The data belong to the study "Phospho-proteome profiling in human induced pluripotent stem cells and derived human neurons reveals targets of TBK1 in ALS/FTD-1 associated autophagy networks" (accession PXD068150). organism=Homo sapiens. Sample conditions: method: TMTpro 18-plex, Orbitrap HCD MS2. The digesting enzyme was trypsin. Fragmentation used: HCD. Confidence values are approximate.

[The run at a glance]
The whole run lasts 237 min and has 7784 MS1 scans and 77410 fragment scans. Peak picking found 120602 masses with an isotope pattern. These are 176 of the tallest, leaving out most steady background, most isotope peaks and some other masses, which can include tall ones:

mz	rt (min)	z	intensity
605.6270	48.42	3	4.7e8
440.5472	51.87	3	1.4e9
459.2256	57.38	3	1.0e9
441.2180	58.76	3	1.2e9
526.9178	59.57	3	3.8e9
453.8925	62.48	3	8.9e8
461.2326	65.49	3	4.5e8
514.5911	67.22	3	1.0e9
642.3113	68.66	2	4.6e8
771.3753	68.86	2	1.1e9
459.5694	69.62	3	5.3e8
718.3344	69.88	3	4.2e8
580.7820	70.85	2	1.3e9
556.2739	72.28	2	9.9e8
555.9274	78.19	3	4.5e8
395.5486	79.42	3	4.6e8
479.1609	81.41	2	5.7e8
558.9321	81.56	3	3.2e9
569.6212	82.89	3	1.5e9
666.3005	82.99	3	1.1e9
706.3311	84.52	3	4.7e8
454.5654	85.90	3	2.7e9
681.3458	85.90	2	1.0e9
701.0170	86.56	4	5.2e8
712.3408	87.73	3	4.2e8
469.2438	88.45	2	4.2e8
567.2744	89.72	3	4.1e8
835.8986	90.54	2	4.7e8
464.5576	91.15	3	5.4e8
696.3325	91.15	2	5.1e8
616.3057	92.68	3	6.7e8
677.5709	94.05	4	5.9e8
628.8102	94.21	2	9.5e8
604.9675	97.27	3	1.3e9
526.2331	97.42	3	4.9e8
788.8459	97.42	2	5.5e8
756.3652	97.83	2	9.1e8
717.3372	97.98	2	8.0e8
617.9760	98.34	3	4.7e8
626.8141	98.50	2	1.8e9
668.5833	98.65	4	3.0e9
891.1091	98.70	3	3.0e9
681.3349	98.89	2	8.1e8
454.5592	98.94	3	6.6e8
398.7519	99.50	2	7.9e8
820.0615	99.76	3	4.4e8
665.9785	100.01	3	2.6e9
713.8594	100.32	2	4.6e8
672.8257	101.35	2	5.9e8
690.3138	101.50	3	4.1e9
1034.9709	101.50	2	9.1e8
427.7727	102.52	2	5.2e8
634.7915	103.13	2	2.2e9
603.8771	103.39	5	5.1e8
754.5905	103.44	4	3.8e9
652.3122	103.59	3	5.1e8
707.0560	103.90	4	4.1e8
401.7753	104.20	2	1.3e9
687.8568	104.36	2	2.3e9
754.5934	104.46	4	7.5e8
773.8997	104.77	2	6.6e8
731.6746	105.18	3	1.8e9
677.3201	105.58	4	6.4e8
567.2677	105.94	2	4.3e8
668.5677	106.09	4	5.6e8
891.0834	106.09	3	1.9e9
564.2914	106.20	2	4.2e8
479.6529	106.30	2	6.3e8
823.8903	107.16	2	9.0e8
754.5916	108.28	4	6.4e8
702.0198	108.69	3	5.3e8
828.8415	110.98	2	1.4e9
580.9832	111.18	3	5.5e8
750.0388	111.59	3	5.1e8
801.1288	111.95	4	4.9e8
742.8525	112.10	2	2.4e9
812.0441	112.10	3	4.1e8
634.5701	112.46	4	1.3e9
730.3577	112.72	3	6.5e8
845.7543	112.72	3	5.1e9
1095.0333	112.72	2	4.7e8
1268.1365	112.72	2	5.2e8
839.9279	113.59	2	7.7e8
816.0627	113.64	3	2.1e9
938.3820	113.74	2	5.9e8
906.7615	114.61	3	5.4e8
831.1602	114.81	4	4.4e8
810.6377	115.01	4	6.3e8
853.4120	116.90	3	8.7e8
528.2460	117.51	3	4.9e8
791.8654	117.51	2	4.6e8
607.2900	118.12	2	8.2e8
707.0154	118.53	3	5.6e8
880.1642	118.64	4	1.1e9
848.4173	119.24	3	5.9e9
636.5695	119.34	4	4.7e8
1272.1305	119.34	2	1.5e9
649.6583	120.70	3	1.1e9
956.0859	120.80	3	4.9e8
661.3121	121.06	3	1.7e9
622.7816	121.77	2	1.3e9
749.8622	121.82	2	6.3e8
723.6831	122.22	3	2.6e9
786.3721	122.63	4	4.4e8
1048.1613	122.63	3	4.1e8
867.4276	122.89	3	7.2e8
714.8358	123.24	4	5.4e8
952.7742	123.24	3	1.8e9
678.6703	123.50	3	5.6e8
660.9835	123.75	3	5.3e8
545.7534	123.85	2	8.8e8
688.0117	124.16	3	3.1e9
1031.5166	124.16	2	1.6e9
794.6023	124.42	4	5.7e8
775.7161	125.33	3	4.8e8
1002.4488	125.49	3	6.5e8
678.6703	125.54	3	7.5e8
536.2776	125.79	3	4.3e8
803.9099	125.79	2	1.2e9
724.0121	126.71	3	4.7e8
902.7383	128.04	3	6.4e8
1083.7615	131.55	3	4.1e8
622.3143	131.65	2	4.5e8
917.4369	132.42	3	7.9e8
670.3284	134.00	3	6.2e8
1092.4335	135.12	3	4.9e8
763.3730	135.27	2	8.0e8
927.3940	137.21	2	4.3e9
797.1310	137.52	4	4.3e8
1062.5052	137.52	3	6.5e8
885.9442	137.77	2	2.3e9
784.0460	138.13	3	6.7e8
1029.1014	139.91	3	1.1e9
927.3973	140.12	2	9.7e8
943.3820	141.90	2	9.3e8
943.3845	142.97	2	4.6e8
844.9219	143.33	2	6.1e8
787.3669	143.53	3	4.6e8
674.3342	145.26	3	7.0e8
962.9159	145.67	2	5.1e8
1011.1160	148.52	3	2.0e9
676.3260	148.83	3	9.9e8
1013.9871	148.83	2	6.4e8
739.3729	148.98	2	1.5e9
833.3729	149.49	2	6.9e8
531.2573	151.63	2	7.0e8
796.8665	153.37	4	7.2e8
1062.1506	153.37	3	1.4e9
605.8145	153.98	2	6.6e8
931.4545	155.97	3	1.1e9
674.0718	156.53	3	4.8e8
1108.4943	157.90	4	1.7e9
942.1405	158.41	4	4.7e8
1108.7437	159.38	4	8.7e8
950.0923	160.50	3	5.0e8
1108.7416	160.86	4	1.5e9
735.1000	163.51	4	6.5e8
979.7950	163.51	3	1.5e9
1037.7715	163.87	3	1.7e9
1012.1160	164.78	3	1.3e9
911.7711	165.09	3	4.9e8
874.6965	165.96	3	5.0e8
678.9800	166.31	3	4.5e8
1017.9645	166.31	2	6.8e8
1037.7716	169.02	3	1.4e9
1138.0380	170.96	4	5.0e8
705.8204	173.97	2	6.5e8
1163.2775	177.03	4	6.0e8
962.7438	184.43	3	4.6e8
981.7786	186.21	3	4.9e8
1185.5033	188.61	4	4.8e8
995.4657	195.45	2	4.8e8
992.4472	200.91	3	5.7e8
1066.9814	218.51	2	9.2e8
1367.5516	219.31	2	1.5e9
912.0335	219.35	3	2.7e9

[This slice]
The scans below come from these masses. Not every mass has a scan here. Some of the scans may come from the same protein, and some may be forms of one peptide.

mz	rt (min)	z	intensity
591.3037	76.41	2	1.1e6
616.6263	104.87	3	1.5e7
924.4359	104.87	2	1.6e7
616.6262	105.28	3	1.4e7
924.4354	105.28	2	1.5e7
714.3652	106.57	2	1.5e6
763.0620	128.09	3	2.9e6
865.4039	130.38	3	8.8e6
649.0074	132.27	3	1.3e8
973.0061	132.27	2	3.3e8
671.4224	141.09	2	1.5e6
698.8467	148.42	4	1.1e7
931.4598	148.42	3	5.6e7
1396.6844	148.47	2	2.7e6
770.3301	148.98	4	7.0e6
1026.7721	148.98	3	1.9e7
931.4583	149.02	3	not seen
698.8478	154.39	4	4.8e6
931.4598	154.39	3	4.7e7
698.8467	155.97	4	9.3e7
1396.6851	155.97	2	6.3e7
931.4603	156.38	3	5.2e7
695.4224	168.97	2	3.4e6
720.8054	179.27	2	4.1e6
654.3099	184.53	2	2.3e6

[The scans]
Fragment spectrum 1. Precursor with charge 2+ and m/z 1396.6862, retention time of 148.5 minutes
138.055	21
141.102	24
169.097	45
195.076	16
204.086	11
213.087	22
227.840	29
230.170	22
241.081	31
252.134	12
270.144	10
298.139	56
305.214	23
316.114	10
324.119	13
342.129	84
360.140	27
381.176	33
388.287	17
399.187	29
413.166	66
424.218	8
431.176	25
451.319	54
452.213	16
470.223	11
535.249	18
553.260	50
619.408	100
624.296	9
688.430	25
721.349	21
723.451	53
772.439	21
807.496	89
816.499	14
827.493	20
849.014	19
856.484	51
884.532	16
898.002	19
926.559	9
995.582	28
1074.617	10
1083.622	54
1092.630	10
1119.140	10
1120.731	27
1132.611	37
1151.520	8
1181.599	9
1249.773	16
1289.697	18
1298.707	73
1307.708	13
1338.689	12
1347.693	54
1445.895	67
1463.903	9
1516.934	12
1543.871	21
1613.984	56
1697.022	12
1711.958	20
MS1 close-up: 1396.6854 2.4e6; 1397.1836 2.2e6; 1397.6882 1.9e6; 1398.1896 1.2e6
Candidate peptides: {"(ac)-SETAPAETAT(ph)PAPVEK(tmtpro)S(ph)PAK(tmtpro)": "98%"}
Source protein: Histone H1.5 (H1-5, P16401)
Peak annotations:
  141.102 internal-AP-CO
  169.097 internal-AP
  241.081 b2-H2O
  252.134 internal-TAP-H2O
  270.144 internal-TAP
  298.139 internal-PAE
  305.214 cleaved tag
  342.129 b3-H2O
  360.140 b3
  399.187 internal-ETAP
  413.166 b4-H2O
  431.176 b4
  451.319 y1
  470.223 internal-PAETA
  619.408 y3
  688.430 y4-H3PO4
  807.496 y10-H3PO4^2+
  856.484 y10^2+
  898.002 y11-H3PO4^2+
  926.559 internal-PAPVEK(tmtpro)
  1120.731 y5-H3PO4
  1132.611 y16-H3PO4^2+
  1151.520 b12-H3PO4
  1181.599 y16^2+
  1249.773 y6-H3PO4
  1347.693 precursor-H3PO4^2+
  1445.895 y8-H3PO4
  1516.934 y9-H3PO4
  1543.871 y8
  1613.984 y10-H3PO4
  1711.958 y10

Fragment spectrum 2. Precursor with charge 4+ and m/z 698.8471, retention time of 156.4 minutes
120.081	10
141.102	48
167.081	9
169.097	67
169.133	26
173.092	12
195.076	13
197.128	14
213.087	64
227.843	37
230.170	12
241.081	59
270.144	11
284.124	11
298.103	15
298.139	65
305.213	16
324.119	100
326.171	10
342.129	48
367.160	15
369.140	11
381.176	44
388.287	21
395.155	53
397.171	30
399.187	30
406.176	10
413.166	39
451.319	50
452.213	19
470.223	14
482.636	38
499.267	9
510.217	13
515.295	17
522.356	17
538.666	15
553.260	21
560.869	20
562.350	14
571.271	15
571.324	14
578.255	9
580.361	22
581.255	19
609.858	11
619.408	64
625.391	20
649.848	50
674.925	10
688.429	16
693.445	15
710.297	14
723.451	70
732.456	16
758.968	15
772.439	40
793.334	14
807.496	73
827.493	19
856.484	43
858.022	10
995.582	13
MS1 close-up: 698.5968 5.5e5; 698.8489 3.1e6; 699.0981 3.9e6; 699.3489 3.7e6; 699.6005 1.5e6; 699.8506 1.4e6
Same neutral mass as scan 1, in a different charge state, but 8 min later. A modification may sit on another residue here, which would move the fragments between the two sites. Recurring here: scan 1's y1, y3 and y10^2+.
Candidate peptides: {"(ac)-S(ph)ETAPAETATPAPVEK(tmtpro)S(ph)PAK(tmtpro)": "85%", "(ac)-SET(ph)APAETATPAPVEK(tmtpro)S(ph)PAK(tmtpro)": "10%"}
The peaks do not settle the modification site.
Source protein: Histone H1.5 (H1-5, P16401)
Peak annotations (first sequence):
  241.081 b2-H3PO4
  270.144 internal-TAP
  298.139 internal-PAE
  305.213 cleaved tag
  326.171 internal-PVE
  342.129 b3-H3PO4
  399.187 internal-ETAP
  413.166 b4-H3PO4
  451.319 y1
  470.223 internal-PAETA
  510.217 b5-H3PO4
  515.295 y8^3+
  522.356 y2
  560.869 y5-H3PO4^2+
  571.271 internal-PAETAT
  571.324 y10^3+
  581.255 b6-H3PO4
  609.858 y5^2+
  619.408 y3
  625.391 y6-H3PO4^2+
  674.925 y7-H3PO4^2+
  688.429 y4-H3PO4
  710.297 b7-H3PO4
  723.451 y8-H3PO4^2+
  758.968 y9-H3PO4^2+
  772.439 y8^2+
  807.496 y10-H3PO4^2+
  856.484 y10^2+
  858.022 y11-H3PO4^2+

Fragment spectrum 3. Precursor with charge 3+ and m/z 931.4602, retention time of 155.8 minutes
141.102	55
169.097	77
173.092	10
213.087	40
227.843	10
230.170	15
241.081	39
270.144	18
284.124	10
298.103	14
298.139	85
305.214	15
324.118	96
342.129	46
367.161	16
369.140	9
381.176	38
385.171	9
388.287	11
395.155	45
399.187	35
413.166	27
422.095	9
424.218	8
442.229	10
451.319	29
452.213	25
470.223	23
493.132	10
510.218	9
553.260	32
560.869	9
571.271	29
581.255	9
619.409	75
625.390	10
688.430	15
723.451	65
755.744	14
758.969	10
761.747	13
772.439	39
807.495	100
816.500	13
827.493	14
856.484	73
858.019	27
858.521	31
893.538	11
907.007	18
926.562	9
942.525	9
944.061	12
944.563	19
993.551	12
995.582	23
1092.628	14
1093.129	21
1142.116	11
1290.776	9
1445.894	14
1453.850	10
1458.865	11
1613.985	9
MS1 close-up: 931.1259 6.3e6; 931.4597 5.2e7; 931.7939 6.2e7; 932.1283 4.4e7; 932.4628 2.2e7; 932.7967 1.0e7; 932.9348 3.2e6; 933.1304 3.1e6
Same neutral mass as scan 2, in a different charge state. Recurring here: scan 2's y1, y3, y8^2+ and y10^2+.
Candidate peptides: {"(ac)-S(ph)ETAPAETATPAPVEK(tmtpro)S(ph)PAK(tmtpro)": "90%", "(ac)-SET(ph)APAETATPAPVEK(tmtpro)S(ph)PAK(tmtpro)": "5%"}
The peaks do not settle the modification site.
Source protein: Histone H1.5 (H1-5, P16401)
Peak annotations (first sequence):
  141.102 internal-AP-CO
  169.097 internal-AP
  173.092 internal-TA
  241.081 b2-H3PO4
  270.144 internal-TAP
  298.139 internal-PAE
  305.214 cleaved tag
  342.129 b3-H3PO4
  399.187 internal-ETAP
  413.166 b4-H3PO4
  422.095 b3-H2O
  451.319 y1
  470.223 internal-PAETA
  493.132 b4-H2O
  510.218 b5-H3PO4
  560.869 y5-H3PO4^2+
  571.271 internal-PAETAT
  581.255 b6-H3PO4
  619.409 y3
  625.390 y6-H3PO4^2+
  688.430 y4-H3PO4
  723.451 y8-H3PO4^2+
  758.969 y9-H3PO4^2+
  772.439 y8^2+
  807.495 y10-H3PO4^2+
  856.484 y10^2+
  858.019 y11-H3PO4^2+
  858.521 y11-H3PO4^2+ M+1
  893.538 y12-H3PO4^2+
  907.007 y11^2+
  926.562 internal-PAPVEK(tmtpro)
  942.525 y12^2+
  944.061 y13-H3PO4^2+
  944.563 y13-H3PO4^2+ M+1
  1092.628 y16-H3PO4^2+
  1093.129 y16-H3PO4^2+ M+1
  1445.894 y8-H3PO4
  1613.985 y10-H3PO4

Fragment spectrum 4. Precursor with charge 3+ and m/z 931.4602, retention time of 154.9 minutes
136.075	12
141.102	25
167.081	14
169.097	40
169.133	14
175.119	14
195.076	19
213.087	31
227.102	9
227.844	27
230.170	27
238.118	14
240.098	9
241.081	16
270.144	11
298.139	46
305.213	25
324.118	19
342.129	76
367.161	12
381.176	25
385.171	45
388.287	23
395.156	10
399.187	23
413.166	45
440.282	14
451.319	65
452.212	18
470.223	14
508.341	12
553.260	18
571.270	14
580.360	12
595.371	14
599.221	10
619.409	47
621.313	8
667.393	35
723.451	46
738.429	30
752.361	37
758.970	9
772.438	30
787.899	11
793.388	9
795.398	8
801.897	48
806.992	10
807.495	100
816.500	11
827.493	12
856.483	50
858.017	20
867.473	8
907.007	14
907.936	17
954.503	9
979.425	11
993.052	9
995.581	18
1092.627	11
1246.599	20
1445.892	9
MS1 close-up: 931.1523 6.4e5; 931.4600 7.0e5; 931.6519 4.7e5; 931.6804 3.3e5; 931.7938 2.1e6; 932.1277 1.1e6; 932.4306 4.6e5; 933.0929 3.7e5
The same precursor as scan 3. Recurring here: scan 3's y1, y3, y8^2+, y10^2+ and y11^2+.
Candidate peptides: {"(ac)-S(ph)ETAPAETATPAPVEK(tmtpro)S(ph)PAK(tmtpro)": "55%", "(ac)-SET(ph)APAETATPAPVEK(tmtpro)S(ph)PAK(tmtpro)": "45%"}
The peaks do not settle the modification site.
Source protein: Histone H1.5 (H1-5, P16401)
Peak annotations (first sequence):
  241.081 b2-H3PO4
  270.144 internal-TAP
  298.139 internal-PAE
  305.213 cleaved tag
  342.129 b3-H3PO4
  399.187 internal-ETAP
  413.166 b4-H3PO4
  451.319 y1
  470.223 internal-PAETA
  571.270 internal-PAETAT
  619.409 y3
  723.451 y8-H3PO4^2+
  758.970 y9-H3PO4^2+
  772.438 y8^2+
  807.495 y10-H3PO4^2+
  856.483 y10^2+
  858.017 y11-H3PO4^2+
  907.007 y11^2+
  993.052 y13^2+
  1092.627 y16-H3PO4^2+
  1445.892 y8-H3PO4

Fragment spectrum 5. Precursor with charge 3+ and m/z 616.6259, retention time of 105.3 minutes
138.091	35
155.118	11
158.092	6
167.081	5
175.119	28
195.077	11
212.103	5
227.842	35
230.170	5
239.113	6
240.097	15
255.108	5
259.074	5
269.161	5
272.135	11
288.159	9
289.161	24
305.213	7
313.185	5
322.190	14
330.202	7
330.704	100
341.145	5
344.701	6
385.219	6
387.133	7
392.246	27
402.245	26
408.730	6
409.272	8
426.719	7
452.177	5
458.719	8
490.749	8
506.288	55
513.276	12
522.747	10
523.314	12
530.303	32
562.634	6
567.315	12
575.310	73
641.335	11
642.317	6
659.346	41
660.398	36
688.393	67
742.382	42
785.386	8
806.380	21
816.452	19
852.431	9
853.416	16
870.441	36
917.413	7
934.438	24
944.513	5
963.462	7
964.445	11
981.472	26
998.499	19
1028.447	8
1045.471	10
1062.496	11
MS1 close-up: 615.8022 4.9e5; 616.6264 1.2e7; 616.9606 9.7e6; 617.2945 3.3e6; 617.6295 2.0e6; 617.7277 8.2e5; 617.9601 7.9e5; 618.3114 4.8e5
Candidate peptides: {"(tmtpro)-SNS(ph)IQQM(ox)EQLNR": "99%"}
Source protein: E3 ubiquitin-protein ligase HECW2 (HECW2, Q9P2P5)
Peak annotations:
  158.092 y1-NH3
  175.119 y1
  272.135 y2-NH3
  289.161 y2
  305.213 cleaved tag
  385.219 y3-NH3
  392.246 b1
  402.245 y3
  458.719 y7-H2O^2+
  506.288 b2
  513.276 y4-NH3
  522.747 y8-H2O^2+
  530.303 y4
  575.310 b3-H3PO4
  641.335 y5-H2O
  642.317 y5-NH3
  659.346 y5
  688.393 b4-H3PO4
  742.382 y6-CH4SO
  806.380 y6
  816.452 b5-H3PO4
  870.441 y7-CH4SO
  917.413 y7-NH3
  934.438 y7
  944.513 b6-H3PO4
  998.499 y8-CH4SO
  1045.471 y8-NH3
  1062.496 y8

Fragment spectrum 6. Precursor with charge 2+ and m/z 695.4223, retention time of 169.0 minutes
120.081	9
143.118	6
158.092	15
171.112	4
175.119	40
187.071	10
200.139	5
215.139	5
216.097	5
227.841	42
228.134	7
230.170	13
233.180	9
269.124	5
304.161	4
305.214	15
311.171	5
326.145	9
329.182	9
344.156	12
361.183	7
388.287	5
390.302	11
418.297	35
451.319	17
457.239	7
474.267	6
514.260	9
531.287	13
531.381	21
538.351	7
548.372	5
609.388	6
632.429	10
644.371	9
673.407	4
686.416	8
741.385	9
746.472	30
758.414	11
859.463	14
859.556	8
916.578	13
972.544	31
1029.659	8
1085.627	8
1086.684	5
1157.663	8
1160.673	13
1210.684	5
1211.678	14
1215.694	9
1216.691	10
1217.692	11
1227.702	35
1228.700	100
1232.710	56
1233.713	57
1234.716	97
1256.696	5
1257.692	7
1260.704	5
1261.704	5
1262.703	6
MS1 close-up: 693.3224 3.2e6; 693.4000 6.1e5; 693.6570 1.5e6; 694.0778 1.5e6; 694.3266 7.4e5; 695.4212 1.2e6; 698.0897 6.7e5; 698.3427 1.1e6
Candidate peptides: {"(tmtpro)-LLTNLGLGER": "99%"}
Source protein: Zinc transporter ZIP10 (SLC39A10, Q9ULF5)
Peak annotations:
  158.092 y1-NH3
  175.119 y1
  228.134 internal-GLG
  304.161 y2
  305.214 cleaved tag
  311.171 internal-LTN-H2O
  329.182 internal-LTN
  344.156 y3-NH3
  361.183 y3
  390.302 a1
  418.297 b1
  457.239 y4-NH3
  474.267 y4
  514.260 y5-NH3
  531.287 y5
  531.381 b2
  632.429 b3
  644.371 y6
  686.416 precursor-H2O^2+
  741.385 y7-NH3
  746.472 b4
  758.414 y7
  859.463 y8
  859.556 b5
  916.578 b6
  972.544 y9
  1029.659 b7
  1086.684 b8

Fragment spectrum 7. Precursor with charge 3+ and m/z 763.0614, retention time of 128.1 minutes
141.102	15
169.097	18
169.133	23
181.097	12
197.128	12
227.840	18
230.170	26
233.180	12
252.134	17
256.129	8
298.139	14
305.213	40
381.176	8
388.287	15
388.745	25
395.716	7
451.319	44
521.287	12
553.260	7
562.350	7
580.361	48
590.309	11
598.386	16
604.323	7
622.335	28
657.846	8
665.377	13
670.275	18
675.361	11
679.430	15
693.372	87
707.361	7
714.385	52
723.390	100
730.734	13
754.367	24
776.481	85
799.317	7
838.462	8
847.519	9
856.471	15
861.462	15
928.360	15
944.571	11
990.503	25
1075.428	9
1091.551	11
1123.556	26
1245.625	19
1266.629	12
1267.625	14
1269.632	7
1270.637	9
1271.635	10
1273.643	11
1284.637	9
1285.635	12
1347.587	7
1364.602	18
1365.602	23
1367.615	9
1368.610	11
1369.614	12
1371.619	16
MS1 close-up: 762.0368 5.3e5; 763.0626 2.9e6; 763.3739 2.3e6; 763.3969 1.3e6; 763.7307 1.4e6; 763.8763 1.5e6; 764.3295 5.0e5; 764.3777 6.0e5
Candidate peptides: {"(tmtpro)-SETAPAETAT(ph)PAPVEK(tmtpro)": "98%"}
Source protein: Histone H1.5 (H1-5, P16401)
Peak annotations:
  298.139 internal-PAE
  305.213 cleaved tag
  388.745 y4^2+
  451.319 y1
  521.287 b2
  562.350 y2-H2O
  580.361 y2
  604.323 b3-H2O
  622.335 b3
  665.377 a4
  675.361 b4-H2O
  679.430 y3
  693.372 b4
  776.481 y4
  847.519 y5
  861.462 b6
  944.571 y6
  990.503 b7
  1091.551 b8
  1245.625 b10-H3PO4

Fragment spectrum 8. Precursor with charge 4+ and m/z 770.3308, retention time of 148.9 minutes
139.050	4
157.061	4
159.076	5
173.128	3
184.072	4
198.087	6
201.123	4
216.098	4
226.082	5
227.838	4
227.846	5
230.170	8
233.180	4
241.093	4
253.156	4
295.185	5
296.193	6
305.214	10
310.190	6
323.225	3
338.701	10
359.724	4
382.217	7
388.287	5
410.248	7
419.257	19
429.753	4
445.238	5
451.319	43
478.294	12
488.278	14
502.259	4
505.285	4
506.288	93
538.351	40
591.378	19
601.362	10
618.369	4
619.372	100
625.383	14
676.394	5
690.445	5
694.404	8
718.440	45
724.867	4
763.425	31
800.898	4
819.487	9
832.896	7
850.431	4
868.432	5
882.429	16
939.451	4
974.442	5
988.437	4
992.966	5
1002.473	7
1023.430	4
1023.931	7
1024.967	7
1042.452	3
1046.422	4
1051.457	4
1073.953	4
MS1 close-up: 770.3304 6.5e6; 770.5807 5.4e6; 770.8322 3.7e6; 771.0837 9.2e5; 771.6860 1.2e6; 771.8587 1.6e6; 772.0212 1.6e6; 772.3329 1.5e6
Candidate peptides: {"(tmtpro)-NSLVTGGEDDRM(ox)S(ph)VNSGS(ph)S(ph)SSK(tmtpro)": "45%", "(tmtpro)-NSLVTGGEDDRM(ox)S(ph)VNS(ph)GSS(ph)SSK(tmtpro)": "35%", "(tmtpro)-NSLVTGGEDDRM(ox)S(ph)VNS(ph)GS(ph)SSSK(tmtpro)": "10%"}
The peaks do not settle the modification site.
Source protein: Cohesin subunit SA-1 (STAG1, Q8WVM7)
Peak annotations (first sequence):
  159.076 internal-TG
  173.128 internal-SL-CO
  198.087 internal-TGG-H2O
  201.123 internal-SL
  216.098 internal-TGG
  305.214 cleaved tag
  419.257 b1
  451.319 y1
  478.294 a2
  488.278 b2-H2O
  506.288 b2
  538.351 y2
  591.378 a3
  601.362 b3-H2O
  619.372 b3
  625.383 y3
  690.445 a4
  694.404 y4-H3PO4
  718.440 b4
  724.867 b11^2+
  819.487 b5
  832.896 b13-H3PO4^2+
  882.429 b14-H3PO4^2+
  939.451 b15-H3PO4^2+
  988.437 b15^2+
  1051.457 b17-H2O^2+

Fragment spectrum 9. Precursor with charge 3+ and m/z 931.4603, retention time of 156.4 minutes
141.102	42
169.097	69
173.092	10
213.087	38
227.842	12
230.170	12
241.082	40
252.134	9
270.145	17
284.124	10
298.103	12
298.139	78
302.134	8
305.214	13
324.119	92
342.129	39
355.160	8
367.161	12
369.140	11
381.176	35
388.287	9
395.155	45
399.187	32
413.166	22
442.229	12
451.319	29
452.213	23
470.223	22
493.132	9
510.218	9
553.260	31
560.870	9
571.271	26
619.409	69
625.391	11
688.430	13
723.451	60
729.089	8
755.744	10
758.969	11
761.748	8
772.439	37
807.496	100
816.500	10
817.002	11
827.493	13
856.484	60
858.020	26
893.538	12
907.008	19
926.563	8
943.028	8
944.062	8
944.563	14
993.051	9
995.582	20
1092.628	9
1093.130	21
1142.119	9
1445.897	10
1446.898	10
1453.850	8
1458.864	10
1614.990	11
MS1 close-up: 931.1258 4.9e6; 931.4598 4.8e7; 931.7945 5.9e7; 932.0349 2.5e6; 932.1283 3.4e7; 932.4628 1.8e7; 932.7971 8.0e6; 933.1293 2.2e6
The same neutral mass as scan 2, at another charge and at about the same time. Shared peaks include that scan's y1, y3, y8^2+ and y10^2+.
Candidate peptides: {"(ac)-S(ph)ETAPAETATPAPVEK(tmtpro)S(ph)PAK(tmtpro)": "75%", "(ac)-SET(ph)APAETATPAPVEK(tmtpro)S(ph)PAK(tmtpro)": "25%"}
The peaks do not settle the modification site.
Source protein: Histone H1.5 (H1-5, P16401)
Peak annotations (first sequence):
  141.102 internal-AP-CO
  169.097 internal-AP
  173.092 internal-TA
  241.082 b2-H3PO4
  252.134 internal-TAP-H2O
  270.145 internal-TAP
  284.124 internal-ETA-H2O
  298.139 internal-PAE
  302.134 internal-ETA
  305.214 cleaved tag
  342.129 b3-H3PO4
  399.187 internal-ETAP
  413.166 b4-H3PO4
  451.319 y1
  470.223 internal-PAETA
  493.132 b4-H2O
  510.218 b5-H3PO4
  560.870 y5-H3PO4^2+
  571.271 internal-PAETAT
  619.409 y3
  625.391 y6-H3PO4^2+
  688.430 y4-H3PO4
  723.451 y8-H3PO4^2+
  758.969 y9-H3PO4^2+
  772.439 y8^2+
  807.496 y10-H3PO4^2+
  856.484 y10^2+
  858.020 y11-H3PO4^2+
  893.538 y12-H3PO4^2+
  907.008 y11^2+
  926.563 internal-PAPVEK(tmtpro)
  944.062 y13-H3PO4^2+
  944.563 y13-H3PO4^2+ M+1
  993.051 y13^2+
  1092.628 y16-H3PO4^2+
  1093.130 y16-H3PO4^2+ M+1
  1445.897 y8-H3PO4
  1446.898 y8-H3PO4 M+1

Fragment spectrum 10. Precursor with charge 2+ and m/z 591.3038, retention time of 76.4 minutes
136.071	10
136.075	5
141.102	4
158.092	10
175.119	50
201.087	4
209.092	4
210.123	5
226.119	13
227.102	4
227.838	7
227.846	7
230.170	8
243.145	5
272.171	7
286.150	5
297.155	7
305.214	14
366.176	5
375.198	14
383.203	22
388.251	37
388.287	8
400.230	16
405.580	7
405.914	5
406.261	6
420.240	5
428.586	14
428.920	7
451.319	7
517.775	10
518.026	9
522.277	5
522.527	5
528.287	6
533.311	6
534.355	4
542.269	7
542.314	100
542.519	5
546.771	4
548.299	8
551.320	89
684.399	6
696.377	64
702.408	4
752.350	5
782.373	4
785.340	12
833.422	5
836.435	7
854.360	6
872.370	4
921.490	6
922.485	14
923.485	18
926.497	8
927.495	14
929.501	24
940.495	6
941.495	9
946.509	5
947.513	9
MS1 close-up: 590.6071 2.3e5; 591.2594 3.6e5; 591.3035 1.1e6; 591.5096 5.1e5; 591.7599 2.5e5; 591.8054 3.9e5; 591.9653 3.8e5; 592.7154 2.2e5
Candidate peptides: {"(tmtpro)-T(ph)PAQPQR": "99%"}
Source protein: Targeting protein for Xklp2 (TPX2, Q9ULW0)
Peak annotations:
  158.092 y1-NH3
  175.119 y1
  286.150 y2-NH3
  297.155 internal-PAQ
  305.214 cleaved tag
  383.203 y3-NH3
  400.230 y3
  528.287 y4
  542.314 precursor-H3PO4^2+
  684.399 b4-H3PO4
  696.377 y6
  782.373 b4

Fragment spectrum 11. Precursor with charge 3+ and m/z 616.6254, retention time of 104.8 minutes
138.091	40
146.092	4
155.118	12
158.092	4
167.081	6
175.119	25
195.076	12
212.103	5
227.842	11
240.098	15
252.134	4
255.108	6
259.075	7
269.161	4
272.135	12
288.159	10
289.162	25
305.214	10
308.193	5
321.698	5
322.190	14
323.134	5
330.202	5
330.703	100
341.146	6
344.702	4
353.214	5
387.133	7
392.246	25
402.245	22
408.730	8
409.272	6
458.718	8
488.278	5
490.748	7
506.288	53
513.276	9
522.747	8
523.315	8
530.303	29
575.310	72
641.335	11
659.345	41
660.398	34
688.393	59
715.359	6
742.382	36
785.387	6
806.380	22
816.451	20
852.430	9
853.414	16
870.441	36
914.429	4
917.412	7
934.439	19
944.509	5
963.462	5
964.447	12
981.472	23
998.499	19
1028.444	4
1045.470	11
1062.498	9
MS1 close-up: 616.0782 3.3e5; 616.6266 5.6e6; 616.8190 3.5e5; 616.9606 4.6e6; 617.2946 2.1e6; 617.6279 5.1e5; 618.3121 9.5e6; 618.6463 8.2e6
The same precursor as scan 5. Shared peaks include that scan's y1, y2, y3, y4, y5, y6, y7 and y8.
Candidate peptides: {"(tmtpro)-SNS(ph)IQQM(ox)EQLNR": "99%"}
Source protein: E3 ubiquitin-protein ligase HECW2 (HECW2, Q9P2P5)
Peak annotations:
  158.092 y1-NH3
  175.119 y1
  272.135 y2-NH3
  289.162 y2
  305.214 cleaved tag
  392.246 b1
  402.245 y3
  458.718 y7-H2O^2+
  488.278 b2-H2O
  506.288 b2
  513.276 y4-NH3
  522.747 y8-H2O^2+
  530.303 y4
  575.310 b3-H3PO4
  641.335 y5-H2O
  659.345 y5
  688.393 b4-H3PO4
  742.382 y6-CH4SO
  806.380 y6
  816.451 b5-H3PO4
  870.441 y7-CH4SO
  914.429 b5
  917.412 y7-NH3
  934.439 y7
  944.509 b6-H3PO4
  998.499 y8-CH4SO
  1045.470 y8-NH3
  1062.498 y8

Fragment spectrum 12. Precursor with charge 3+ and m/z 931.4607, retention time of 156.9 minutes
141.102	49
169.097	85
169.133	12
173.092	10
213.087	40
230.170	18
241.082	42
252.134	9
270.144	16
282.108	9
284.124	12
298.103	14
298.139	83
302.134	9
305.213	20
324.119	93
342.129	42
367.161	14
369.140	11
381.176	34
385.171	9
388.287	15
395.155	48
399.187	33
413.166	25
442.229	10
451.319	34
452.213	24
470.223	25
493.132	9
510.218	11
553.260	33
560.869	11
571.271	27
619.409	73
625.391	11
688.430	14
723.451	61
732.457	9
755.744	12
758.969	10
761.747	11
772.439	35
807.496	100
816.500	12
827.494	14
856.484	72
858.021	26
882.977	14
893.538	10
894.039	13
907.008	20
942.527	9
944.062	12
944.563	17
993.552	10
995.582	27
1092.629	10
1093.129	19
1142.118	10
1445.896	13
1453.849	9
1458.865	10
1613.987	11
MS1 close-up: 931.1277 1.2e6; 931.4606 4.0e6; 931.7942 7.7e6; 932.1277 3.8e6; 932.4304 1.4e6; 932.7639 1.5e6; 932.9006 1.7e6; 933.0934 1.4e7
The same neutral mass as scan 2, at another charge. Recurring here: scan 2's y1, y3, y8^2+ and y10^2+.
Candidate peptides: {"(ac)-S(ph)ETAPAETATPAPVEK(tmtpro)S(ph)PAK(tmtpro)": "75%", "(ac)-SET(ph)APAETATPAPVEK(tmtpro)S(ph)PAK(tmtpro)": "25%"}
The peaks do not settle the modification site.
Source protein: Histone H1.5 (H1-5, P16401)
Peak annotations (first sequence):
  141.102 internal-AP-CO
  169.097 internal-AP
  173.092 internal-TA
  241.082 b2-H3PO4
  252.134 internal-TAP-H2O
  270.144 internal-TAP
  284.124 internal-ETA-H2O
  298.139 internal-PAE
  302.134 internal-ETA
  305.213 cleaved tag
  342.129 b3-H3PO4
  399.187 internal-ETAP
  413.166 b4-H3PO4
  451.319 y1
  470.223 internal-PAETA
  493.132 b4-H2O
  510.218 b5-H3PO4
  560.869 y5-H3PO4^2+
  571.271 internal-PAETAT
  619.409 y3
  625.391 y6-H3PO4^2+
  688.430 y4-H3PO4
  723.451 y8-H3PO4^2+
  758.969 y9-H3PO4^2+
  772.439 y8^2+
  807.496 y10-H3PO4^2+
  856.484 y10^2+
  858.021 y11-H3PO4^2+
  893.538 y12-H3PO4^2+
  894.039 y12-H3PO4^2+ M+1
  907.008 y11^2+
  942.527 y12^2+
  944.062 y13-H3PO4^2+
  944.563 y13-H3PO4^2+ M+1
  1092.629 y16-H3PO4^2+
  1093.129 y16-H3PO4^2+ M+1
  1445.896 y8-H3PO4
  1613.987 y10-H3PO4

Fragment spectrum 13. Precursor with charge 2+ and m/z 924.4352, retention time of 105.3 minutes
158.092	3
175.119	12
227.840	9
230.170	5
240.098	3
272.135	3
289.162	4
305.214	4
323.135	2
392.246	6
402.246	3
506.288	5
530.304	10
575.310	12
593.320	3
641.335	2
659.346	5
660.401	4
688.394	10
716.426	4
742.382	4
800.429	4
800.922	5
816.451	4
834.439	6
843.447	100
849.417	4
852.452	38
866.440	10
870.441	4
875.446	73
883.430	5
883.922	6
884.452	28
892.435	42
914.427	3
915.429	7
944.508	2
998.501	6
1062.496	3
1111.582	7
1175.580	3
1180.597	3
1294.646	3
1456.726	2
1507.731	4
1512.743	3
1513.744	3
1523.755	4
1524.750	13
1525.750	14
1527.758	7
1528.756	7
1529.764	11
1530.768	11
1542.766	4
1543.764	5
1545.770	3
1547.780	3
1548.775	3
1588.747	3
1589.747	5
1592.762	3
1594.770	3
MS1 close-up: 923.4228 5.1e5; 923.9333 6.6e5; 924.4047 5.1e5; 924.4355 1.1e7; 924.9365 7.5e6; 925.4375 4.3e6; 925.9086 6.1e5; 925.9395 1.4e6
Same neutral mass as scan 5, in a different charge state and at about the same time. Recurring here: that scan's b1, b2, y1, y2, y3, y4, y5 and y8.
Candidate peptides: {"(tmtpro)-SNS(ph)IQQM(ox)EQLNR": "99%"}
Source protein: E3 ubiquitin-protein ligase HECW2 (HECW2, Q9P2P5)
Peak annotations:
  158.092 y1-NH3
  175.119 y1
  272.135 y2-NH3
  289.162 y2
  305.214 cleaved tag
  392.246 b1
  402.246 y3
  506.288 b2
  530.304 y4
  575.310 b3-H3PO4
  641.335 y5-H2O
  659.346 y5
  688.394 b4-H3PO4
  742.382 y6-CH4SO
  816.451 b5-H3PO4
  870.441 y7-CH4SO
  875.446 precursor-H3PO4^2+
  892.435 precursor-CH4SO^2+
  914.427 b5
  915.429 precursor-H2O^2+
  944.508 b6-H3PO4
  998.501 y8-CH4SO
  1062.496 y8
  1111.582 y9-CH4SO
  1175.580 y9

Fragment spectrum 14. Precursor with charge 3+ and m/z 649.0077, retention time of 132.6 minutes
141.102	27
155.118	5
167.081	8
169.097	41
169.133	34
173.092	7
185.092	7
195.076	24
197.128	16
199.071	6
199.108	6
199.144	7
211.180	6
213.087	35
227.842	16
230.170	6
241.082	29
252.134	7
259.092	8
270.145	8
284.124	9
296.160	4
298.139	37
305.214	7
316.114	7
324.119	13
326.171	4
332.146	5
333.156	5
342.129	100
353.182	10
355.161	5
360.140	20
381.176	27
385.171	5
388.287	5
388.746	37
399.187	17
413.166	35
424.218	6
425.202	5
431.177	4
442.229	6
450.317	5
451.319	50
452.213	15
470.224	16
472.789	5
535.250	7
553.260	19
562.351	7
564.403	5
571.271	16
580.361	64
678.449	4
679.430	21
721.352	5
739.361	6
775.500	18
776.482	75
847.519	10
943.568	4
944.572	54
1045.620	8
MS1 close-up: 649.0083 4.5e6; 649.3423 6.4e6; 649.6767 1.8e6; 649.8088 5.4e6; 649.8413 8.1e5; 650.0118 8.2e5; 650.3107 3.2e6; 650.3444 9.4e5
Compared with scan 7, the neutral mass is about 342.16 Da lighter. Shared peaks include that scan's y1, y2, y3, y4, y4^2+, y5 and y6.
Candidate peptides: {"(ac)-SETAPAETATPAPVEK(tmtpro)": "99%"}
Source protein: Histone H1.5 (H1-5, P16401)
Peak annotations:
  141.102 internal-AP-CO
  169.097 internal-AP
  169.133 internal-PV-CO
  173.092 internal-TA
  197.128 internal-PV
  199.108 internal-TP
  241.082 b2-H2O
  252.134 internal-TAP-H2O
  259.092 b2
  270.145 internal-TAP
  298.139 internal-PAE
  305.214 cleaved tag
  326.171 internal-PVE
  332.146 a3
  342.129 b3-H2O
  360.140 b3
  388.746 y4^2+
  399.187 internal-ETAP
  413.166 b4-H2O
  431.177 b4
  451.319 y1
  470.224 internal-PAETA
  472.789 y6^2+
  562.351 y2-H2O
  571.271 internal-PAETAT
  580.361 y2
  679.430 y3
  776.482 y4
  847.519 y5
  944.572 y6
  1045.620 y7

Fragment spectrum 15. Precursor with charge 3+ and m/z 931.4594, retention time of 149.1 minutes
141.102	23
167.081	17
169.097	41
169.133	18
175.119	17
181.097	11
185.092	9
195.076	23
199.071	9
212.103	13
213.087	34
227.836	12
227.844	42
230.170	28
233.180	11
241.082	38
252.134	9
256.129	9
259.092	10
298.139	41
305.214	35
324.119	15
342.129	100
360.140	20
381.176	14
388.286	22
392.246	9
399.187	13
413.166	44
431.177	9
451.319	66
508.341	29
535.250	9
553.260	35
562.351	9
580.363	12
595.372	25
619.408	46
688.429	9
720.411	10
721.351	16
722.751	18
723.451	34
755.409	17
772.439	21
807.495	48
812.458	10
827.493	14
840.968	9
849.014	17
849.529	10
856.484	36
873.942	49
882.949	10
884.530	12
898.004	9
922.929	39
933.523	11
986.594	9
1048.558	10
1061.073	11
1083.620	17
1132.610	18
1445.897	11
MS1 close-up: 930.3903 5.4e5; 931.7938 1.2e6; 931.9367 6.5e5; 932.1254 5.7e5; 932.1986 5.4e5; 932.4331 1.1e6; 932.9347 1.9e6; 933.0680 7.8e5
The same neutral mass as scan 1, at another charge. Shared peaks include that scan's b3, b4, y1, y3 and y10^2+.
Candidate peptides: {"(ac)-SETAPAETAT(ph)PAPVEK(tmtpro)S(ph)PAK(tmtpro)": "99%"}
Source protein: Histone H1.5 (H1-5, P16401)
Peak annotations:
  241.082 b2-H2O
  259.092 b2
  298.139 internal-PAE
  305.214 cleaved tag
  342.129 b3-H2O
  360.140 b3
  399.187 internal-ETAP
  413.166 b4-H2O
  431.177 b4
  451.319 y1
  619.408 y3
  688.429 y4-H3PO4
  723.451 y8-H3PO4^2+
  772.439 y8^2+
  807.495 y10-H3PO4^2+
  856.484 y10^2+
  898.004 y11-H3PO4^2+
  933.523 y12-H3PO4^2+
  1048.558 y14-H3PO4^2+
  1132.610 y16-H3PO4^2+
  1445.897 y8-H3PO4

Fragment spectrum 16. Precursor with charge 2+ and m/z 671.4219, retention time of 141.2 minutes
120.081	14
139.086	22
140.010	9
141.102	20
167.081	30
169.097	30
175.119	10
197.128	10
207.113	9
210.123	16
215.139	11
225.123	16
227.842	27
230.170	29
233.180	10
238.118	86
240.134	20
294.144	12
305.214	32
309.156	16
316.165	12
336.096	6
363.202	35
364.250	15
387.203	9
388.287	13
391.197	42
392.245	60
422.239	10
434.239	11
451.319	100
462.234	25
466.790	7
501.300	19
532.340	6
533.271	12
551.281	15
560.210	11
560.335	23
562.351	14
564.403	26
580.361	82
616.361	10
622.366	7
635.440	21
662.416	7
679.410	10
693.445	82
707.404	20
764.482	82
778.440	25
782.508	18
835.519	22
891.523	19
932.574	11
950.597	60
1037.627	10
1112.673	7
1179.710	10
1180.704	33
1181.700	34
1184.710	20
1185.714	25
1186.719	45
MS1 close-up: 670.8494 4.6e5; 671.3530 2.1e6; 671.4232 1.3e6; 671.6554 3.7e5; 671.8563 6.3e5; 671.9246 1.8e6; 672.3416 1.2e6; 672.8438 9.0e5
Candidate peptides: {"(tmtpro)-SPAFALK(tmtpro)": "98%"}
Source protein: Targeting protein for Xklp2 (TPX2, Q9ULW0)
Peak annotations:
  120.081 imm F
  305.214 cleaved tag
  316.165 internal-PAF
  364.250 a1
  387.203 internal-PAFA
  392.245 b1
  451.319 y1
  532.340 a3
  560.335 b3
  564.403 y2
  635.440 y3
  662.416 precursor-H2O^2+
  679.410 a4
  707.404 b4
  778.440 b5
  782.508 y4
  891.523 b6
  950.597 y6

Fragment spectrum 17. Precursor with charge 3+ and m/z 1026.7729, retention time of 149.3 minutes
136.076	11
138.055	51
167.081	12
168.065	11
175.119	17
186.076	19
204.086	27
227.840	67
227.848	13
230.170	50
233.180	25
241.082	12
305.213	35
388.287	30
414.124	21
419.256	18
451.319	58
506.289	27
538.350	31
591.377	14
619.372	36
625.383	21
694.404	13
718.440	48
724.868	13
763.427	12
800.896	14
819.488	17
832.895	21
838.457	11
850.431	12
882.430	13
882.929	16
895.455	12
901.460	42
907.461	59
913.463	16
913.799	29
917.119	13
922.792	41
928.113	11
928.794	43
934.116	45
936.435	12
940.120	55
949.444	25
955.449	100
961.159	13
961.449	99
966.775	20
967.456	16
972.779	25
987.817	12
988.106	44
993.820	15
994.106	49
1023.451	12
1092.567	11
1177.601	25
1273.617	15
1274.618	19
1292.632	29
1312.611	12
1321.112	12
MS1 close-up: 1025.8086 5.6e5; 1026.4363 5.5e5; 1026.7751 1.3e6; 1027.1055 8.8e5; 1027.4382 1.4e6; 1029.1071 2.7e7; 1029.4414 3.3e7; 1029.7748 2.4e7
Candidate peptides: {"(tmtpro)-NSLVTGGEDDRM(ox)S(ph)VNS(ph)GSS(ph)SSK(tmtpro)": "85%", "(tmtpro)-NSLVTGGEDDRM(ox)S(ph)VNS(ph)GS(ph)SSSK(tmtpro)": "5%"}
The peaks do not settle the modification site.
Source protein: Cohesin subunit SA-1 (STAG1, Q8WVM7)
Peak annotations (first sequence):
  305.213 cleaved tag
  419.256 b1
  451.319 y1
  506.289 b2
  538.350 y2
  591.377 a3
  619.372 b3
  625.383 y3
  694.404 y4-H3PO4
  718.440 b4
  724.868 b11^2+
  819.488 b5
  832.895 b13-H3PO4^2+
  838.457 y6-H3PO4
  882.430 b14-H3PO4^2+
  882.929 b14-H3PO4^2+ M+1
  936.435 y6
  994.106 precursor-H3PO4^3+
  1177.601 b9
  1274.618 b10-H2O
  1292.632 b10

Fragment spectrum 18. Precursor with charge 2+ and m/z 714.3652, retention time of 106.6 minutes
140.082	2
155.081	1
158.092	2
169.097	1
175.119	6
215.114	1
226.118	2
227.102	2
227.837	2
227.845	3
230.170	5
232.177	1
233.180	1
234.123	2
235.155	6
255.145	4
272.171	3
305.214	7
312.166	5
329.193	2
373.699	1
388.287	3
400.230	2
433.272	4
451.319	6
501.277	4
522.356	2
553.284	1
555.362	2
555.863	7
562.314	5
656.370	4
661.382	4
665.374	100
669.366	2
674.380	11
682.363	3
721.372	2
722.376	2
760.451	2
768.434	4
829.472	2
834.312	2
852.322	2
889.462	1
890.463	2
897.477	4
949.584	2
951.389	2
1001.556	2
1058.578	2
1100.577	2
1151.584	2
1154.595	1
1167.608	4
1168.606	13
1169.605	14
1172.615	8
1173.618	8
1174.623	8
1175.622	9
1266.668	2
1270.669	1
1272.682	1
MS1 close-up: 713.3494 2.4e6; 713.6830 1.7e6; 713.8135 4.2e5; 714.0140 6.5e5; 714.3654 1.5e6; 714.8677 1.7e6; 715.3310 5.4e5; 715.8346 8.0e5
Candidate peptides: {"(tmtpro)-QEVVS(ph)TAGPR": "98%"}
Source protein: Inactive rhomboid protein 1 (RHBDF1, Q96CC6)
Peak annotations:
  155.081 internal-GP
  158.092 y1-NH3
  175.119 y1
  226.118 internal-AGP
  255.145 y2-NH3
  272.171 y2
  305.214 cleaved tag
  312.166 y3-NH3
  329.193 y3
  400.230 y4
  433.272 b1
  501.277 y5
  562.314 b2
  661.382 b3
  665.374 precursor-H3PO4^2+
  669.366 y7-H3PO4
  760.451 b4
  768.434 y8-H3PO4
  829.472 b5-H3PO4
  897.477 y9-H3PO4
  1001.556 b7-H3PO4
  1058.578 b8-H3PO4

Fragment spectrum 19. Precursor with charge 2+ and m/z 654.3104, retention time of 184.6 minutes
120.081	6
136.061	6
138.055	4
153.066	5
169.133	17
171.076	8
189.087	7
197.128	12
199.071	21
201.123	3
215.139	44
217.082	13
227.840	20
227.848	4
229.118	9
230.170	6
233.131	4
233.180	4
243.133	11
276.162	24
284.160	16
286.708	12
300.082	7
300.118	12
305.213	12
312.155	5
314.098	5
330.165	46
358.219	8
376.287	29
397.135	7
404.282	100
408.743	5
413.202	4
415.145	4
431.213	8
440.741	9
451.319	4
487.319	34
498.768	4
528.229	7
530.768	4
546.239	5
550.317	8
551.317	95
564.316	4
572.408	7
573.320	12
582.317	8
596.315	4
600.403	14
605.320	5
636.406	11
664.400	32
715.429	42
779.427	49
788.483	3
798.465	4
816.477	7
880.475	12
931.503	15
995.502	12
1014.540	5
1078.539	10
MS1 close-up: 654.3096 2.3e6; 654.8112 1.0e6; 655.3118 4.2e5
Candidate peptides: {"(tmtpro)-VM(ox)IDTDT(ph)L": "99%"}
Source protein: Isoform 3 of Protein Jade-1 (JADE1, Q6IE81-3)
Peak annotations:
  189.087 internal-DT-CO
  199.071 internal-DT-H2O
  201.123 internal-ID-CO
  215.139 y2-H3PO4
  217.082 internal-DT
  229.118 internal-ID
  305.213 cleaved tag
  330.165 y3-H3PO4
  376.287 a1
  404.282 b1
  431.213 y4-H3PO4
  487.319 b2-CH4SO
  546.239 y5-H3PO4
  551.317 b2
  600.403 b3-CH4SO
  605.320 precursor-H3PO4^2+
  636.406 a3
  664.400 b3
  715.429 b4-CH4SO
  779.427 b4
  816.477 b5-CH4SO
  880.475 b5
  931.503 b6-CH4SO
  995.502 b6
  1078.539 b7-H3PO4

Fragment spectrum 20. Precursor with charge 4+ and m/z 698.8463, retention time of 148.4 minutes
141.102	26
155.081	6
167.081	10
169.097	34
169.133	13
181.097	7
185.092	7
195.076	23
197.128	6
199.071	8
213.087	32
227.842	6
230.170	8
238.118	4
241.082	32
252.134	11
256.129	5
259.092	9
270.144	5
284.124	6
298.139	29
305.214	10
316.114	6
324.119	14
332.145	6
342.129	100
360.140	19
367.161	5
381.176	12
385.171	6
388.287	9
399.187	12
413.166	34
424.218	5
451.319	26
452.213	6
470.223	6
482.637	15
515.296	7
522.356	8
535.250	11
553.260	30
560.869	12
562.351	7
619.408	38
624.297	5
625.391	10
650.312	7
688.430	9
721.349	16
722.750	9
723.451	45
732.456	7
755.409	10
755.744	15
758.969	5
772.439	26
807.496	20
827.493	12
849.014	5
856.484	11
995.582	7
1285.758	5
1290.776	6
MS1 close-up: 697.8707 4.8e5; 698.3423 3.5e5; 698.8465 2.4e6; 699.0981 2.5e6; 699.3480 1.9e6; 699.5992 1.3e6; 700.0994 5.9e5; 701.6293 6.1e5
Same neutral mass as scan 15, in a different charge state. Recurring here: that scan's b2, b3, y1, y3, y8^2+ and y10^2+.
Candidate peptides: {"(ac)-SETAPAETAT(ph)PAPVEK(tmtpro)S(ph)PAK(tmtpro)": "80%", "(ac)-SETAPAET(ph)ATPAPVEK(tmtpro)S(ph)PAK(tmtpro)": "20%"}
The peaks do not settle the modification site.
Source protein: Histone H1.5 (H1-5, P16401)
Peak annotations (first sequence):
  141.102 internal-AP-CO
  169.097 internal-AP
  169.133 internal-PV-CO
  197.128 internal-PV
  241.082 b2-H2O
  252.134 internal-TAP-H2O
  259.092 b2
  270.144 internal-TAP
  298.139 internal-PAE
  305.214 cleaved tag
  332.145 a3
  342.129 b3-H2O
  360.140 b3
  399.187 internal-ETAP
  413.166 b4-H2O
  451.319 y1
  470.223 internal-PAETA
  515.296 y8^3+
  522.356 y2
  560.869 y5-H3PO4^2+
  562.351 internal-EK(tmtpro)
  619.408 y3
  625.391 y6-H3PO4^2+
  688.430 y4-H3PO4
  723.451 y8-H3PO4^2+
  758.969 y9-H3PO4^2+
  772.439 y8^2+
  807.496 y10-H3PO4^2+
  856.484 y10^2+

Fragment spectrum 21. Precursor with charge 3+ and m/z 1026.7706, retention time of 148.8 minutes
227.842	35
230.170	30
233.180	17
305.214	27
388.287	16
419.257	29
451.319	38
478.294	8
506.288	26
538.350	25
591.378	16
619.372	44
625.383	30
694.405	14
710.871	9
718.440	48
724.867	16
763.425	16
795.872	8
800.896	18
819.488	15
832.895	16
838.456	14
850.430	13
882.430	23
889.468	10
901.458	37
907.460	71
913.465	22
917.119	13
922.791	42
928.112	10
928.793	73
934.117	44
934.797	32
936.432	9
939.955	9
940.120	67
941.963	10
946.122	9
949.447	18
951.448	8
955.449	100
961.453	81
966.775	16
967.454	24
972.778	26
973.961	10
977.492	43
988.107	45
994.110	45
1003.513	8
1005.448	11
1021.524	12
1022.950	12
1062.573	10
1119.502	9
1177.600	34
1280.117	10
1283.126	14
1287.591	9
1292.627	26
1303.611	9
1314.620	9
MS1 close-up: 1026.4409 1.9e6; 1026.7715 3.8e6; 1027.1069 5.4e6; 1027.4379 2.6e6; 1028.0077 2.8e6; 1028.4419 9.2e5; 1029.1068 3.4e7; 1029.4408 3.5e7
Same precursor as scan 17. Recurring here: that scan's b5, b9, b10, b11^2+, y1, y2, y3 and y6.
Candidate peptides: {"(tmtpro)-NSLVTGGEDDRM(ox)S(ph)VNS(ph)GSS(ph)SSK(tmtpro)": "90%", "(tmtpro)-NSLVTGGEDDRM(ox)S(ph)VNS(ph)GS(ph)SSSK(tmtpro)": "5%"}
The peaks do not settle the modification site.
Source protein: Cohesin subunit SA-1 (STAG1, Q8WVM7)
Peak annotations (first sequence):
  305.214 cleaved tag
  419.257 b1
  451.319 y1
  478.294 a2
  506.288 b2
  538.350 y2
  591.378 a3
  619.372 b3
  625.383 y3
  694.405 y4-H3PO4
  718.440 b4
  724.867 b11^2+
  819.488 b5
  832.895 b13-H3PO4^2+
  838.456 y6-H3PO4
  882.430 b14-H3PO4^2+
  936.432 y6
  994.110 precursor-H3PO4^3+
  1005.448 y7-H3PO4
  1022.950 b16-H3PO4^2+
  1062.573 b8
  1119.502 y8-H3PO4
  1177.600 b9
  1292.627 b10

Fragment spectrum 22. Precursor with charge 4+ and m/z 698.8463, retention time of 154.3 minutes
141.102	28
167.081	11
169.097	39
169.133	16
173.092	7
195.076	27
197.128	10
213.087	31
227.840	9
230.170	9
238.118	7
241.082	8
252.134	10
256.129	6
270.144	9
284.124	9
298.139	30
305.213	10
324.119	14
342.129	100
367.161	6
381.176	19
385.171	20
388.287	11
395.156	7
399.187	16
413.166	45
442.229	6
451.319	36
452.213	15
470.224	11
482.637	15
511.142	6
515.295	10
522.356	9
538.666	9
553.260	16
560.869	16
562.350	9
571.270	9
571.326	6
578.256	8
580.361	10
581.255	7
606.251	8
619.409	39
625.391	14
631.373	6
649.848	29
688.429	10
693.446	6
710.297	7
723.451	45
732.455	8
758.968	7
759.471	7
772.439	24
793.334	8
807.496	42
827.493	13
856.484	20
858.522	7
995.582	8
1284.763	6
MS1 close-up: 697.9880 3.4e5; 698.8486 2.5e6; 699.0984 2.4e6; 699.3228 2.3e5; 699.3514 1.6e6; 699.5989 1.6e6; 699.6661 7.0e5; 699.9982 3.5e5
Same neutral mass as scan 15, at another charge, but 5 min later. A modification may sit on another residue here, which would move the fragments between the two sites. Shared peaks include scan 15's y1, y3, y8^2+ and y10^2+.
Candidate peptides: {"(ac)-S(ph)ETAPAETATPAPVEK(tmtpro)S(ph)PAK(tmtpro)": "65%", "(ac)-SET(ph)APAETATPAPVEK(tmtpro)S(ph)PAK(tmtpro)": "30%"}
The peaks do not settle the modification site.
Source protein: Histone H1.5 (H1-5, P16401)
Peak annotations (first sequence):
  141.102 internal-AP-CO
  169.097 internal-AP
  169.133 internal-PV-CO
  173.092 internal-TA
  197.128 internal-PV
  241.082 b2-H3PO4
  252.134 internal-TAP-H2O
  270.144 internal-TAP
  298.139 internal-PAE
  305.213 cleaved tag
  342.129 b3-H3PO4
  399.187 internal-ETAP
  413.166 b4-H3PO4
  451.319 y1
  470.224 internal-PAETA
  511.142 b4
  515.295 y8^3+
  522.356 y2
  560.869 y5-H3PO4^2+
  562.350 internal-EK(tmtpro)
  571.270 internal-PAETAT
  571.326 y10^3+
  581.255 b6-H3PO4
  619.409 y3
  625.391 y6-H3PO4^2+
  688.429 y4-H3PO4
  710.297 b7-H3PO4
  723.451 y8-H3PO4^2+
  758.968 y9-H3PO4^2+
  759.471 y9-H3PO4^2+ M+1
  772.439 y8^2+
  807.496 y10-H3PO4^2+
  856.484 y10^2+

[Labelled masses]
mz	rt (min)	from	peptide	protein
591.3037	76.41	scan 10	(tmtpro)-T(ph)PAQPQR	TPX2
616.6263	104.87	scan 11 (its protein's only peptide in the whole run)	(tmtpro)-SNS(ph)IQQM(ox)EQLNR	HECW2 (rests on one peptide)
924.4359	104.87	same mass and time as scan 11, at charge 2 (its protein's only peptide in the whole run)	(tmtpro)-SNS(ph)IQQM(ox)EQLNR	HECW2 (rests on one peptide)
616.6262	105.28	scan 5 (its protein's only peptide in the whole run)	(tmtpro)-SNS(ph)IQQM(ox)EQLNR	HECW2 (rests on one peptide)
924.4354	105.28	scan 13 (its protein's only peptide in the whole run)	(tmtpro)-SNS(ph)IQQM(ox)EQLNR	HECW2 (rests on one peptide)
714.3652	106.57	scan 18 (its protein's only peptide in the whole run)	(tmtpro)-QEVVS(ph)TAGPR	RHBDF1 (rests on one peptide)
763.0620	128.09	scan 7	(tmtpro)-SETAPAETAT(ph)PAPVEK(tmtpro)	H1-5
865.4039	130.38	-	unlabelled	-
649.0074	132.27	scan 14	(ac)-SETAPAETATPAPVEK(tmtpro)	H1-5
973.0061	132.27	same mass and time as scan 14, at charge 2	(ac)-SETAPAETATPAPVEK(tmtpro)	H1-5
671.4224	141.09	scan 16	(tmtpro)-SPAFALK(tmtpro)	TPX2
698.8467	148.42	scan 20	(ac)-SETAPAETAT(ph)PAPVEK(tmtpro)S(ph)PAK(tmtpro) (site uncertain)	H1-5
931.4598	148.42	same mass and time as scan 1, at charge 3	(ac)-SETAPAETAT(ph)PAPVEK(tmtpro)S(ph)PAK(tmtpro)	H1-5
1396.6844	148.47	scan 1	(ac)-SETAPAETAT(ph)PAPVEK(tmtpro)S(ph)PAK(tmtpro)	H1-5
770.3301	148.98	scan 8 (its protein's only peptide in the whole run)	(tmtpro)-NSLVTGGEDDRM(ox)S(ph)VNSGS(ph)S(ph)SSK(tmtpro) (site uncertain)	STAG1 (rests on one peptide)
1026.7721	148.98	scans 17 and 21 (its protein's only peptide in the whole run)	(tmtpro)-NSLVTGGEDDRM(ox)S(ph)VNS(ph)GSS(ph)SSK(tmtpro) (site uncertain)	STAG1 (rests on one peptide)
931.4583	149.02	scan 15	(ac)-SETAPAETAT(ph)PAPVEK(tmtpro)S(ph)PAK(tmtpro)	H1-5
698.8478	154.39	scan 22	(ac)-S(ph)ETAPAETATPAPVEK(tmtpro)S(ph)PAK(tmtpro) (site uncertain)	H1-5
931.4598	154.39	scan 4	(ac)-S(ph)ETAPAETATPAPVEK(tmtpro)S(ph)PAK(tmtpro) (site uncertain)	H1-5
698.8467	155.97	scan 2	(ac)-S(ph)ETAPAETATPAPVEK(tmtpro)S(ph)PAK(tmtpro) (site uncertain)	H1-5
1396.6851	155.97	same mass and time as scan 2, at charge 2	(ac)-S(ph)ETAPAETATPAPVEK(tmtpro)S(ph)PAK(tmtpro) (site uncertain)	H1-5
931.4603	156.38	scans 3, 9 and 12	(ac)-S(ph)ETAPAETATPAPVEK(tmtpro)S(ph)PAK(tmtpro) (site uncertain)	H1-5
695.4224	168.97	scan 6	(tmtpro)-LLTNLGLGER	SLC39A10
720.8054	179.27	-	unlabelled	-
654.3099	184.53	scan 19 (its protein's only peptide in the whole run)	(tmtpro)-VM(ox)IDTDT(ph)L	JADE1 (rests on one peptide)

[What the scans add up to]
- Scans 1, 2, 3, 4, 7, 9, 12, 14, 15, 20 and 22: 2 peptides of Histone H1.5 (H1-5, P16401). These scans cover residues 2-21 of its 226 residues.
- Scans 10 and 16: 2 peptides of Targeting protein for Xklp2 (TPX2, Q9ULW0). These scans cover residues 113-119 and 486-492 of its 747 residues.